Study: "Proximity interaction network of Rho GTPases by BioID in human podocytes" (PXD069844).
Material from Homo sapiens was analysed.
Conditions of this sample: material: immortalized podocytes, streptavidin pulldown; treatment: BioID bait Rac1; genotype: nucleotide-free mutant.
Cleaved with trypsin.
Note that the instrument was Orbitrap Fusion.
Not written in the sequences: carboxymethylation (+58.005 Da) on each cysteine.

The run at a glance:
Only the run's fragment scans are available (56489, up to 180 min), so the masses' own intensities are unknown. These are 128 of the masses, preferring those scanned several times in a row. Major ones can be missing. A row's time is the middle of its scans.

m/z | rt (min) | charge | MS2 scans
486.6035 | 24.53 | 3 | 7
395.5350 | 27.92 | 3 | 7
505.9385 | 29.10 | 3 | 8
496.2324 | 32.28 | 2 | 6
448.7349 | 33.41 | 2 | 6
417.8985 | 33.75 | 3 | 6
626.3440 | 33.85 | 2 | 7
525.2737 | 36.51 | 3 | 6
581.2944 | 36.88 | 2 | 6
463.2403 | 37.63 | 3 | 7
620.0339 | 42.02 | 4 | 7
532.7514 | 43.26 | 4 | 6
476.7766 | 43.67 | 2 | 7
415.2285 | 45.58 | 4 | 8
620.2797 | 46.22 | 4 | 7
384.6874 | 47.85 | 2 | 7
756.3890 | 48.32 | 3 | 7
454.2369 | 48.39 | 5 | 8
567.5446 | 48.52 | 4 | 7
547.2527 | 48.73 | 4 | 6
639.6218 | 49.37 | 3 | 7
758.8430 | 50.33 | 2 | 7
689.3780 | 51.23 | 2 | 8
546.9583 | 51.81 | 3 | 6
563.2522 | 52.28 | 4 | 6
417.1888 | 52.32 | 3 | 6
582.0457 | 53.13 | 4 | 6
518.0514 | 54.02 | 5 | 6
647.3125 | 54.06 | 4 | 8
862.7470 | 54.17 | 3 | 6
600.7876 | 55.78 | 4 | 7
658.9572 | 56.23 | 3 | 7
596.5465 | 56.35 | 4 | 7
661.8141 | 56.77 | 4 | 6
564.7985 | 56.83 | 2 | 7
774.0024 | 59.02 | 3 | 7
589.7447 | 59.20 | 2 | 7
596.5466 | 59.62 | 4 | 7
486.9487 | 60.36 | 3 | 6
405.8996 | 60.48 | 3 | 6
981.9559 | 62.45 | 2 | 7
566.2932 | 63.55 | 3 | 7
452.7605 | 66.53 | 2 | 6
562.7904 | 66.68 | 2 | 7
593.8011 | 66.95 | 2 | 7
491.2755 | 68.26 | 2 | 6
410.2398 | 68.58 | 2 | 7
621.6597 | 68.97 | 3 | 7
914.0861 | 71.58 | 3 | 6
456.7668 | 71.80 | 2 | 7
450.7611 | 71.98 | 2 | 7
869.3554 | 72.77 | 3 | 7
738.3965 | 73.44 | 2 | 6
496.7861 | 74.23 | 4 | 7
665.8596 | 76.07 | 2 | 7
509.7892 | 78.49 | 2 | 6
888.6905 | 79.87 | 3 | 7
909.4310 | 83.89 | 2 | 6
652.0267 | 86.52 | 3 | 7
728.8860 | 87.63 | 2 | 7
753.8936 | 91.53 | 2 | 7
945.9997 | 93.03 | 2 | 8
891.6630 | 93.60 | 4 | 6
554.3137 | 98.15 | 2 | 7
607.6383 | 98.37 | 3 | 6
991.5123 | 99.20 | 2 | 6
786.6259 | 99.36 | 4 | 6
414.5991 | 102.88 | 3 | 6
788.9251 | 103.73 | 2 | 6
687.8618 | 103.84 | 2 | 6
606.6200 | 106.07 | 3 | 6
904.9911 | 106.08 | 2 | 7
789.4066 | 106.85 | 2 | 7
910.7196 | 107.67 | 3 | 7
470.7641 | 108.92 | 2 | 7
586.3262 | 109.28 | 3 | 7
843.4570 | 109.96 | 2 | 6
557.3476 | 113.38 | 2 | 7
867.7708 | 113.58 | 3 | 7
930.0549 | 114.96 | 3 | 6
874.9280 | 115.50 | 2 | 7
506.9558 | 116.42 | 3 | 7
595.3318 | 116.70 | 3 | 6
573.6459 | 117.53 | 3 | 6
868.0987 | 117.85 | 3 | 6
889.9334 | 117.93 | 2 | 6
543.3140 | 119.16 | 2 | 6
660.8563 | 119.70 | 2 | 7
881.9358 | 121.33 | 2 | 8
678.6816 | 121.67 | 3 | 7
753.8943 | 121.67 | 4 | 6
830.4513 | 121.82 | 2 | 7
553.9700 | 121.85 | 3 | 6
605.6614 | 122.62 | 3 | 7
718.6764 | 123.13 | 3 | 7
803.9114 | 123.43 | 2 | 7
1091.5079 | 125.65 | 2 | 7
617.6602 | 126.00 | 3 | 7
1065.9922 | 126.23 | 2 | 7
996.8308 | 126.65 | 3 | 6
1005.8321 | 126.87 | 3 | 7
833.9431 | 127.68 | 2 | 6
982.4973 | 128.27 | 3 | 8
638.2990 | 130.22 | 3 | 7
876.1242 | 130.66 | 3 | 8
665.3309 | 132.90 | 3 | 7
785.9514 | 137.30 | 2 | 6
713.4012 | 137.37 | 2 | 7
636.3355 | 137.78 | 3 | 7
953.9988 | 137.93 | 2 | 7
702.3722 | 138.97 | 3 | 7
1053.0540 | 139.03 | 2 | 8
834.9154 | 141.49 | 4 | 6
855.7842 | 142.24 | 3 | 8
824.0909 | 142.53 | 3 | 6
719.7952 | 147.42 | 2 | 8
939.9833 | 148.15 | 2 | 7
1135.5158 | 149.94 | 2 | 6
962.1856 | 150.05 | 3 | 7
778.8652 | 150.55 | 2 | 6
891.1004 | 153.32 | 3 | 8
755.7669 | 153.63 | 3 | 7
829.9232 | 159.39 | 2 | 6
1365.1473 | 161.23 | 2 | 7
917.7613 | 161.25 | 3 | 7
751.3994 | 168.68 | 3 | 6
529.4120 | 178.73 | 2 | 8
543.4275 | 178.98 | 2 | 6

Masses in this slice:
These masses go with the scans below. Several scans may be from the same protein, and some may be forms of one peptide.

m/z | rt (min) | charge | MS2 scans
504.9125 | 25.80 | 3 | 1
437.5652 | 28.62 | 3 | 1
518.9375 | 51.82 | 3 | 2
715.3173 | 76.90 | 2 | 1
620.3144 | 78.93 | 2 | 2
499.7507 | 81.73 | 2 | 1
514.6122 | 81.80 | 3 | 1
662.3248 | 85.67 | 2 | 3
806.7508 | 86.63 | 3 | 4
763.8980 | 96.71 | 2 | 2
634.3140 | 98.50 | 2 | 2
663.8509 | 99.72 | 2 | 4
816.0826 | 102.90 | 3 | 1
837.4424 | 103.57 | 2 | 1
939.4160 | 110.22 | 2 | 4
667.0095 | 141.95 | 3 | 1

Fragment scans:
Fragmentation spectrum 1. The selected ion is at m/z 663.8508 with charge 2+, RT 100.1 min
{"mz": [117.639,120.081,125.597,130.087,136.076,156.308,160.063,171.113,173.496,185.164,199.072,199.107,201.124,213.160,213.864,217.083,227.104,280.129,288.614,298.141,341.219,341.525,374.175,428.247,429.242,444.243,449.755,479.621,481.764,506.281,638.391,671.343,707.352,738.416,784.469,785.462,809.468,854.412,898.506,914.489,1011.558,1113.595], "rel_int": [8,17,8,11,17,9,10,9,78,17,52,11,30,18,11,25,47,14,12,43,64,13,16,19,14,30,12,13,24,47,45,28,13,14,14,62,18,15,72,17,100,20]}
Ranked matches:
- ESVPEFPLSPPK (confident)
Fragment matches:
immonium F: 120.081
y1-NH3+: 130.087
b2-H2O+: 199.072
int(PE-CO): 199.107
int(LS): 201.124
b2+: 217.083
int(PE): 227.104
b3-H2O+: 298.141
y3+: 341.219
int(PEF): 374.175
y4+: 428.247
y9++: 506.281
y6+: 638.391
int(PEFPLS): 671.343
y7+: 785.462
y8+: 914.489
y9+: 1011.558

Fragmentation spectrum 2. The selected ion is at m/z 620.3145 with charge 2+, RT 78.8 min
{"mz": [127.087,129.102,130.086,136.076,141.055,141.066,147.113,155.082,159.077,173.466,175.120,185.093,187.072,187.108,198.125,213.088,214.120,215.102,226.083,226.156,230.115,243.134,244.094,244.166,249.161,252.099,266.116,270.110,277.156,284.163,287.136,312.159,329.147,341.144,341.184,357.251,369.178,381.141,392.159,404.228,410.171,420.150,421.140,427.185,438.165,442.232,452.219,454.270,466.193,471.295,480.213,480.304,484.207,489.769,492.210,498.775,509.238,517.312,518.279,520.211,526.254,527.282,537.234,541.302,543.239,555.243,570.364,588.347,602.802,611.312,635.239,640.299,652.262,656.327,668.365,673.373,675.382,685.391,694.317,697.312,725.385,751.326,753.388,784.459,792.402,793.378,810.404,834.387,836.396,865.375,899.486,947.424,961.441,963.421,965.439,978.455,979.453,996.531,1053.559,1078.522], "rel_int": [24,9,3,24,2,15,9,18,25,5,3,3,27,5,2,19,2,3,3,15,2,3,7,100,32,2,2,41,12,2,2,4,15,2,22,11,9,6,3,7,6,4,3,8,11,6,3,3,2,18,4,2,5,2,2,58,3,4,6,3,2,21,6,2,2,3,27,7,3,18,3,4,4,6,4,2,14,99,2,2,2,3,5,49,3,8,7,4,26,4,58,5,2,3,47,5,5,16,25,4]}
Ranked matches:
- GEGPDVDVNLPK (confident)
Fragment matches:
int(GP-CO): 127.087
y1-H2O+: 129.102
y1-NH3+: 130.086
y1+: 147.113
int(GP): 155.082
a2+: 159.077
int(PD-CO): 185.093
b2+: 187.072
int(DV-CO): 187.108
int(PD): 213.088
int(VN): 214.120
int(DV): 215.102
b3-H2O+: 226.083
y2-H2O+: 226.156
b3+: 244.094
y2+: 244.166
int(GPD): 270.110
int(PDV): 312.159
int(DVN): 329.147
b4+: 341.144
y3+: 357.251
int(GPDV): 369.178
int(PDVD): 427.185
b5-H2O+: 438.165
int(DVNL): 442.232
y4-NH3+: 454.270
y4+: 471.295
y9-H2O++: 489.769
y9++: 498.775
y10-H2O++: 518.279
int(PDVDV): 526.254
y10++: 527.282
b6-H2O+: 537.234
b6+: 555.243
y5+: 570.364
prec-H2O++: 611.312
int(PDVDVN): 640.299
b7-H2O+: 652.262
y6-NH3+: 668.365
y6+: 685.391
b8-H2O+: 751.326
y7+: 784.459
b9-H2O+: 865.375
y8+: 899.486
b10-H2O+: 978.455
b10-H2O+ M+1: 979.453
y9+: 996.531
y10+: 1053.559
Further peaks fit a co-eluting peptide: YLECSALTQR, 2+, precursor 621.30. Ions: y1+ 175.120, b2+ 277.156, y3+ 404.228, y4+ 517.312, y5+ 588.347, y6+ 675.382, y7+ 836.396, y8+ 965.439, y9+ 1078.522

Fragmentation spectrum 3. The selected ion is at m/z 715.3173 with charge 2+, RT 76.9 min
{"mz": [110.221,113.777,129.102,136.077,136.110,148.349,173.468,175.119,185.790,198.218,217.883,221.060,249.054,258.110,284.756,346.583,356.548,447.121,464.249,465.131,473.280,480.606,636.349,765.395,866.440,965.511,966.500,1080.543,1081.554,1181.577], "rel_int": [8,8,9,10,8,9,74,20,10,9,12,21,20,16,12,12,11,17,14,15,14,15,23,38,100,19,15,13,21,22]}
Ranked matches:
- SCTDVTEYAVQR (confident)
Fragment matches:
immonium Y: 136.077
y1+: 175.119
a2+: 221.060
b2+: 249.054
b4-H2O+: 447.121
b4+: 465.131
y4+: 473.280
y5+: 636.349
y6+: 765.395
y7+: 866.440
y8+: 965.511
y9+: 1080.543
y10+: 1181.577

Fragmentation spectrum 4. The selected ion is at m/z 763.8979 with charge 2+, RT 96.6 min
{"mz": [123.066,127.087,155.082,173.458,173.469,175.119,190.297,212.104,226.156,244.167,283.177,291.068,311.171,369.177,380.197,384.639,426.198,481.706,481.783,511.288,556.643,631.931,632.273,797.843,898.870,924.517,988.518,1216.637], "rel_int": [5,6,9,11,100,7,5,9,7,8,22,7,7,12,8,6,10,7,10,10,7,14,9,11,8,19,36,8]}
Ranked matches:
- GPGVDLPSVNLSM(+15.99)PK (probable)
Fragment matches:
a2+: 127.087
b2+: 155.082
b3+: 212.104
y2-H2O+: 226.156
y2+: 244.167
a4+: 283.177
b4+: 311.171
int(PGVD): 369.177
b5+: 426.198
int(PSVNL): 511.288
y9-CH4SO+: 924.517
y9+: 988.518
y11+: 1216.637

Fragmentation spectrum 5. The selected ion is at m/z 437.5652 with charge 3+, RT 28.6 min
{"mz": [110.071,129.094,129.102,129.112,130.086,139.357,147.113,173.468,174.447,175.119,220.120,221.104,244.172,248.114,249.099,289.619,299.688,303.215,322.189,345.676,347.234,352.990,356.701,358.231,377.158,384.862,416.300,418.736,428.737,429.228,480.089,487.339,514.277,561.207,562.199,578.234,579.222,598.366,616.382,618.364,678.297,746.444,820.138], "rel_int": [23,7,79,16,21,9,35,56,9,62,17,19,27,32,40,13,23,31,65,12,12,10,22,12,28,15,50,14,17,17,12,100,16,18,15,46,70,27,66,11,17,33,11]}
Ranked matches:
- QHQSDVEALKR (confident)
Fragment matches:
immonium H: 110.071
y1+: 175.119
y4++: 244.172
b2-H2O+: 248.114
b2-NH3+: 249.099
b5-H2O++: 289.619
y5-H2O++: 299.688
y2+: 303.215
y6++: 358.231
b3-NH3+: 377.158
y3+: 416.300
y4+: 487.339
y9-H2O++: 514.277
b5-H2O+: 578.234
b5-NH3+: 579.222
y5-H2O+: 598.366
y5+: 616.382
b6-NH3+: 678.297

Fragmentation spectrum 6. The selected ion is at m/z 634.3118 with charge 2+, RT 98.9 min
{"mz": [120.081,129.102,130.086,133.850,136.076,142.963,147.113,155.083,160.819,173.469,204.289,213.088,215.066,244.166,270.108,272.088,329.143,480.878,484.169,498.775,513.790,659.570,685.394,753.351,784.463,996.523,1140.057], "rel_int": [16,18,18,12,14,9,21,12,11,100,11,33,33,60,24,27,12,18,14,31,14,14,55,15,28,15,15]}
Relative to scan 2, the neutral mass is about 27.99 Da heavier. Recurring here: scan 2's y1+, y2+, y6+, y7+, y9+ and y9++. Moved by the same mass: scan 2's b2+ to 215.066, b3+ to 272.088.
Ranked matches:
- (+27.99)-GEGPDVDVNLPK (probable)
Fragment matches:
y1-H2O+: 129.102
y1-NH3+: 130.086
y1+: 147.113
int(GP): 155.083
int(PD): 213.088
b2+: 215.066
y2+: 244.166
int(GPD): 270.108
b3+: 272.088
b5+: 484.169
y9++: 498.775
y6+: 685.394
y7+: 784.463
y9+: 996.523

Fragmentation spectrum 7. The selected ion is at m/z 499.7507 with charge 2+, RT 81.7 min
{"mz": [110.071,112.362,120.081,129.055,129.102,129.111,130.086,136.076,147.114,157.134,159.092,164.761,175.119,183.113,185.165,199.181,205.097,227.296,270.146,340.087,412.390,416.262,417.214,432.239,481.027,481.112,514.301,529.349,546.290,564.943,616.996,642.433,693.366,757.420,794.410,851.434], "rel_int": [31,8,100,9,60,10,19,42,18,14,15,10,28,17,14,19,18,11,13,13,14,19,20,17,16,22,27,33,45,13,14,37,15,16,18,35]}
Ranked matches:
- FGTFGGLGS(+27.99)K (probable)
Fragment matches:
immonium F: 120.081
y1-H2O+: 129.102
y1-NH3+: 130.086
y1+: 147.114
b2+: 205.097
y9-H2O++: 417.214
y4+: 432.239
y6+: 546.290
y7+: 693.366
y8+: 794.410
y9+: 851.434

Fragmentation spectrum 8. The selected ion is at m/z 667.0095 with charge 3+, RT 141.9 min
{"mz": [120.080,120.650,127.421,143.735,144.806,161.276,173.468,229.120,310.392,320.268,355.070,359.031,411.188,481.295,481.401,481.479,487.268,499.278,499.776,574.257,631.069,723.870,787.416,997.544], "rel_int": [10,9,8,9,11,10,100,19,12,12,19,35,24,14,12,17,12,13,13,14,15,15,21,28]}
Ranked matches:
- (-17.03)-QALDYVELSPLTQASPQR (probable)
Fragment matches:
b4+: 411.188
y4+: 487.268
y9++: 499.278
y9++ M+1: 499.776
b5+: 574.257
y7+: 787.416
y9+: 997.544

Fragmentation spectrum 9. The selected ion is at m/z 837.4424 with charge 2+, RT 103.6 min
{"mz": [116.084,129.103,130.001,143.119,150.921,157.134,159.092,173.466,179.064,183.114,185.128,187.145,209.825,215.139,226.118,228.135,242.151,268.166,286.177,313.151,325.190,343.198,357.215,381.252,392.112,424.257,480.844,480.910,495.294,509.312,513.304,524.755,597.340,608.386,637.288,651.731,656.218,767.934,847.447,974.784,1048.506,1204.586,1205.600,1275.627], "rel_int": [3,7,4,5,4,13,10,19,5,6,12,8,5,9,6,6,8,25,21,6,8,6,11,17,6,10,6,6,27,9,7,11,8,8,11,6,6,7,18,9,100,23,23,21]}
Ranked matches:
- AITIAGVPQSVTECVK (probable)
Fragment matches:
y1-H2O+: 129.103
a2+: 157.134
b2+: 185.128
int(IT-CO): 187.145
int(IT): 215.139
int(PQ): 226.118
int(AGV): 228.135
int(IAG): 242.151
b3-H2O+: 268.166
b3+: 286.177
int(PQS): 313.151
int(VPQ): 325.190
int(TIAG): 343.198
b4-H2O+: 381.252
int(TEC): 392.112
b6-H2O+: 509.312
y9++: 524.755
b7-H2O+: 608.386
y5+: 637.288
y9+: 1048.506
y11+: 1204.586
y11+ M+1: 1205.600
y12+: 1275.627

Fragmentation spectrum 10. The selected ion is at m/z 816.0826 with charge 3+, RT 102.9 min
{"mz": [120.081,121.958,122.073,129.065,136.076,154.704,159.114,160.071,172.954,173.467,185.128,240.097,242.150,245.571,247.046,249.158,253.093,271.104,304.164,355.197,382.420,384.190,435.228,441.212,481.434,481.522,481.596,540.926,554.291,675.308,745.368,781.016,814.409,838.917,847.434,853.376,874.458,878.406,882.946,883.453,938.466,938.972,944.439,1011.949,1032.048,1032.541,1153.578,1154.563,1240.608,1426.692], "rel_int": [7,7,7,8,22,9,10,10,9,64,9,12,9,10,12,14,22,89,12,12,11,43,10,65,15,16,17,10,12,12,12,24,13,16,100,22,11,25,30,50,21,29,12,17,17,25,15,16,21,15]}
Ranked matches:
- (+27.99)-GGQIGLQAPGLSVSGPQGHLESGSGK (possible)
Fragment matches:
int(QI): 242.150
b3-H2O+: 253.093
b3+: 271.104
int(PGLS): 355.197
b4+: 384.190
y5+: 435.228
b5+: 441.212
b6+: 554.291
y8+: 814.409
y18-NH3++: 838.917
y18++: 847.434
y19++: 882.946
y19++ M+1: 883.453
y20-NH3++: 938.466
y20-NH3++ M+1: 938.972
y22++: 1032.048
y22++ M+1: 1032.541
y12+: 1153.578
y13+: 1240.608
y15+: 1426.692

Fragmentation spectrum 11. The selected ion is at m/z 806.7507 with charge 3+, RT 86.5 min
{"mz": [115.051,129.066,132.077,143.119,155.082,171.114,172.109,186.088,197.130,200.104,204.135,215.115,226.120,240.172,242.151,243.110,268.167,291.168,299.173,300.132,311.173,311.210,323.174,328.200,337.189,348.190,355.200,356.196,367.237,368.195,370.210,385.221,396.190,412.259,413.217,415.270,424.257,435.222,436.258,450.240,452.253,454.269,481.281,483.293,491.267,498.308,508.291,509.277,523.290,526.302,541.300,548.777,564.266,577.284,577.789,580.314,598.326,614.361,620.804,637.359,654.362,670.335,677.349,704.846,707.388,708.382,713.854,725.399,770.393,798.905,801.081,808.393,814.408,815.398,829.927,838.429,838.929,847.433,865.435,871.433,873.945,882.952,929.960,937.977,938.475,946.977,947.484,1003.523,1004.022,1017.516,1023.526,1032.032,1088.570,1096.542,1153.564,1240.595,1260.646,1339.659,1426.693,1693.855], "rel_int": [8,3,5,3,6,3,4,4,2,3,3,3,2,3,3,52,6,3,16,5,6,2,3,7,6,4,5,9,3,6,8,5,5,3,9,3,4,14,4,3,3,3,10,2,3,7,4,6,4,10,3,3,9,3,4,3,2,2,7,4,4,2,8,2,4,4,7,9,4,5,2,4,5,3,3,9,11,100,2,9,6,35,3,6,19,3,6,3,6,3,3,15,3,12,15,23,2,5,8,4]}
Ranked matches:
- GGQIGLQAPGLSVSGPQGHLESGSGK (confident)
Fragment matches:
b2+: 115.051
int(IG-CO): 143.119
int(PG): 155.082
int(IG): 171.114
int(QA-CO): 172.109
int(GQ): 186.088
int(QA): 200.104
y2+: 204.135
a3+: 215.115
int(PQ): 226.120
int(QI): 242.151
b3+: 243.110
int(PGL): 268.167
y3+: 291.168
int(GQI): 299.173
a4+: 328.200
y4+: 348.190
int(PGLS): 355.200
b4+: 356.196
int(GLQA): 370.210
a5+: 385.221
b5-NH3+: 396.190
int(QIGL): 412.259
b5+: 413.217
y5+: 435.222
int(PGLSV): 454.269
a6+: 498.308
b6-H2O+: 508.291
b6-NH3+: 509.277
b6+: 526.302
int(PGLSVS): 541.300
y11++: 548.777
y6+: 564.266
y12++: 577.284
y12++ M+1: 577.789
y13++: 620.804
b7+: 654.362
y14++: 670.335
y7+: 677.349
y15-H2O++: 704.846
b8-H2O+: 707.388
y15++: 713.854
b8+: 725.399
y16++: 770.393
y17++: 798.905
prec-NH3+++: 801.081
y8+: 814.408
y18-H2O++: 838.429
y18-NH3++: 838.929
y18++: 847.433
y9+: 871.433
y19-H2O++: 873.945
y19++: 882.952
y20-H2O++: 937.977
y20-NH3++: 938.475
y20++: 946.977
y20++ M+1: 947.484
y21++: 1003.523
y21++ M+1: 1004.022
y22-NH3++: 1023.526
y22++: 1032.032
y23++: 1088.570
y11+: 1096.542
y12+: 1153.564
y13+: 1240.595
y14+: 1339.659
y15+: 1426.693
y18+: 1693.855

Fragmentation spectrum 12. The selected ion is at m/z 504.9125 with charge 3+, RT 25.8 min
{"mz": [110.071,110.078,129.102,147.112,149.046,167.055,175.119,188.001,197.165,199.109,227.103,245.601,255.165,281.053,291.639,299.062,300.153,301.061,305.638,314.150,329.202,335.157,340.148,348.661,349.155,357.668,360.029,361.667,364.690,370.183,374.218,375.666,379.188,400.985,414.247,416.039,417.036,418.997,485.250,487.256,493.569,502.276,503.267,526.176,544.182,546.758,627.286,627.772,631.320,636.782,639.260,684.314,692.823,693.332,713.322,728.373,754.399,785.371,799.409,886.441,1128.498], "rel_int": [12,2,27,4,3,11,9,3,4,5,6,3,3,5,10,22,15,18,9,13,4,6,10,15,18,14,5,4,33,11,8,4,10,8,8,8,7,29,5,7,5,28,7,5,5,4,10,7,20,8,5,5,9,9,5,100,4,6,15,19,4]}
Ranked matches:
- KICSHSAPEQQAR (confident)
Fragment matches:
immonium H: 110.071
y1+: 175.119
int(PE-CO): 199.109
int(PE): 227.103
b5-NH3++: 305.638
b5++: 314.150
b6-H2O++: 348.661
b6-NH3++: 349.155
b6++: 357.668
y6++: 364.690
y3+: 374.218
y4-NH3+: 485.250
y4+: 502.276
y10-H2O++: 546.758
b5+: 627.286
y11-NH3++: 627.772
y5+: 631.320
y12-NH3++: 684.314
y12++: 692.823
y6+: 728.373
b7+: 785.371
y7+: 799.409
y8+: 886.441

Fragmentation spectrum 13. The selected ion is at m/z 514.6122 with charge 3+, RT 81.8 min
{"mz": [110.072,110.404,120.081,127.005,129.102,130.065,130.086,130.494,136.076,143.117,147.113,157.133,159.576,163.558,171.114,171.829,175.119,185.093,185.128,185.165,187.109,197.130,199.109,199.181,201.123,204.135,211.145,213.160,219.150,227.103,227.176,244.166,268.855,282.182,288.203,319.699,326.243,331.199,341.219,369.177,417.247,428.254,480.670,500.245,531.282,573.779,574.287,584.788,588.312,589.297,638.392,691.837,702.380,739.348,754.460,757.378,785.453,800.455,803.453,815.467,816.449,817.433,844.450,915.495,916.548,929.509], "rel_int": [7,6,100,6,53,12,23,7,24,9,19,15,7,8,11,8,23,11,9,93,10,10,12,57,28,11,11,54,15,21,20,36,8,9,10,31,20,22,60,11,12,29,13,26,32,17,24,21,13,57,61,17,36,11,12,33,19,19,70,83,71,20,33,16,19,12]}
Compared with scan 1, this peptide measures about 215.13 Da heavier. Recurring here: that scan's y3+, y4+, y6+ and y7+.
Ranked matches:
- SKESVPEFPLSPPK (confident)
Fragment matches:
immonium F: 120.081
y1-H2O+: 129.102
y1-NH3+: 130.086
y1+: 147.113
y3++: 171.114
b2-NH3+: 199.109
y2+: 244.166
y6++: 319.699
y3+: 341.219
y4+: 428.254
b5+: 531.282
y6+: 638.392
b7+: 757.378
y7+: 785.453

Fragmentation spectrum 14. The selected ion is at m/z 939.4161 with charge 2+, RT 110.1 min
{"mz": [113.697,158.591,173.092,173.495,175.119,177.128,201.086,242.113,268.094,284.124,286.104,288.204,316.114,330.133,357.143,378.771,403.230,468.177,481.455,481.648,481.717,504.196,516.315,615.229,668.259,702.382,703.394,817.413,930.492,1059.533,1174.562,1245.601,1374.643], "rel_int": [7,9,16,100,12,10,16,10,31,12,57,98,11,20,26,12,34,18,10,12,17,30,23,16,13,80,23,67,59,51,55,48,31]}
Ranked matches:
- DSTAEEADELDGEIDLR (confident)
Fragment matches:
int(TA): 173.092
y1+: 175.119
int(AE): 201.086
b3-H2O+: 286.104
y2+: 288.204
int(EAD): 316.114
int(AEE): 330.133
b4-H2O+: 357.143
y3+: 403.230
b5+: 504.196
y4+: 516.315
b6-H2O+: 615.229
y6+: 702.382
y7+: 817.413
y8+: 930.492
y9+: 1059.533
y10+: 1174.562
y11+: 1245.601
y12+: 1374.643

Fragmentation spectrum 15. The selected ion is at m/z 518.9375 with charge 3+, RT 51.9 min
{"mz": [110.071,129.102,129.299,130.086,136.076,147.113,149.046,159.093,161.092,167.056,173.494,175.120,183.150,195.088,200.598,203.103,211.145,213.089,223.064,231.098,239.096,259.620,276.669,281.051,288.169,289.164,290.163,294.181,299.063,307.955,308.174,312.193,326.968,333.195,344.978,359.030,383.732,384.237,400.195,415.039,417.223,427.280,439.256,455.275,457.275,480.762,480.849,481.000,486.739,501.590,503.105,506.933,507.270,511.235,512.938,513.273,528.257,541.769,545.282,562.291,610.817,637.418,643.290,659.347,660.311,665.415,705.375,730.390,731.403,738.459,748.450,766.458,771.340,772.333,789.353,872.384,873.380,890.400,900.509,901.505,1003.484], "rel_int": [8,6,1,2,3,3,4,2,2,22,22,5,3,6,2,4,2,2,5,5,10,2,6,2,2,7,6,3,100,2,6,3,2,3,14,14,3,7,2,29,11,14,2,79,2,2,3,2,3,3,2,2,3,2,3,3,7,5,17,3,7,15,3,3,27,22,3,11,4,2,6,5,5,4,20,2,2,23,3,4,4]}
Ranked matches:
- RGLGAPLTEDQQNR (confident)
Fragment matches:
y1+: 175.120
int(PL-CO): 183.150
int(TE-CO): 203.103
int(PL): 211.145
int(TE-H2O): 213.089
int(TE): 231.098
b6++: 276.669
y2+: 289.164
int(PLT-H2O): 294.181
int(PLT): 312.193
b8++: 383.732
b4+: 384.237
y3-NH3+: 400.195
y3+: 417.223
a5+: 427.280
b5+: 455.275
prec-H2O+++: 512.938
prec-H2O+++ M+1: 513.273
y4-NH3+: 528.257
y9-H2O++: 541.769
y4+: 545.282
a7+: 637.418
y5-NH3+: 643.290
y5+: 660.311
b7+: 665.415
b8-H2O+: 748.450
b8+: 766.458
y6-H2O+: 771.340
y6-NH3+: 772.333
y6+: 789.353
y7-H2O+: 872.384
y7-NH3+: 873.380
y7+: 890.400
y8+: 1003.484

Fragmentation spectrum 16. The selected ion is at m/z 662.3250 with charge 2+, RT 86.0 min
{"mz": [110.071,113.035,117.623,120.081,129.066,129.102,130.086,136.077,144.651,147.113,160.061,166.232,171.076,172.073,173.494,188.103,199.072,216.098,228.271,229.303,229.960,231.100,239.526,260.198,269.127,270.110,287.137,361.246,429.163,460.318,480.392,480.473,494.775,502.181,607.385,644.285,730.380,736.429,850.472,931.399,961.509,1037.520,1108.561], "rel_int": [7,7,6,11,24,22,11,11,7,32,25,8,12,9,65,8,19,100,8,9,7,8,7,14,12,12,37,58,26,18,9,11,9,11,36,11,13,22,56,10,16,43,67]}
Ranked matches: no confident match

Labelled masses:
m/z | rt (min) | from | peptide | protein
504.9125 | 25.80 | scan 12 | KICSHSAPEQQAR | SURF6
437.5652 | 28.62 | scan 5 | QHQSDVEALKR | TRIOBP
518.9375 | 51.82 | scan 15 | RGLGAPLTEDQQNR | TRIOBP
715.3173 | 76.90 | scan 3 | SCTDVTEYAVQR | TRIOBP
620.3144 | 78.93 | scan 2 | GEGPDVDVNLPK | AHNAK
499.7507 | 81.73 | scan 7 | FGTFGGLGS(+27.99)K | AHNAK
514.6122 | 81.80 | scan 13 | SKESVPEFPLSPPK | STMN1
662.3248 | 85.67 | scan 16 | unlabelled | -
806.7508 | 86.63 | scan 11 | GGQIGLQAPGLSVSGPQGHLESGSGK | AHNAK
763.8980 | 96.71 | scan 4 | GPGVDLPSVNLSM(+15.99)PK | AHNAK
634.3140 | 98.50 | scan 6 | (+27.99)-GEGPDVDVNLPK | AHNAK
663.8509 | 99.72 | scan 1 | ESVPEFPLSPPK | STMN1
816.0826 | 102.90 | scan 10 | (+27.99)-GGQIGLQAPGLSVSGPQGHLESGSGK (only a guess) | AHNAK, if the peptide is right
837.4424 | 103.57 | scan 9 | AITIAGVPQSVTECVK | PCBP1
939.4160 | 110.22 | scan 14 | DSTAEEADELDGEIDLR | TRIOBP
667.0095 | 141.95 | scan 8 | (-17.03)-QALDYVELSPLTQASPQR | TRIOBP

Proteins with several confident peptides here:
- Scans 1 and 13: 2 peptides of Stathmin (STMN1, P16949). These scans cover residues 28-41 of its 149 residues.
- Scans 2, 4, 6, 7 and 11: 4 peptides of Neuroblast differentiation-associated protein AHNAK (AHNAK, Q09666). These scans cover residues 2781-2792, 5282-5296, 5630-5655 and 5822-5831 of its 5890 residues. Scan 10 may belong here too.
- Scans 3, 5, 8, 14 and 15: 5 peptides of TRIO and F-actin-binding protein (TRIOBP, Q9H2D6). These scans cover residues 1824-1852, 1941-1958, 2008-2021 and 2190-2200 of its 2365 residues.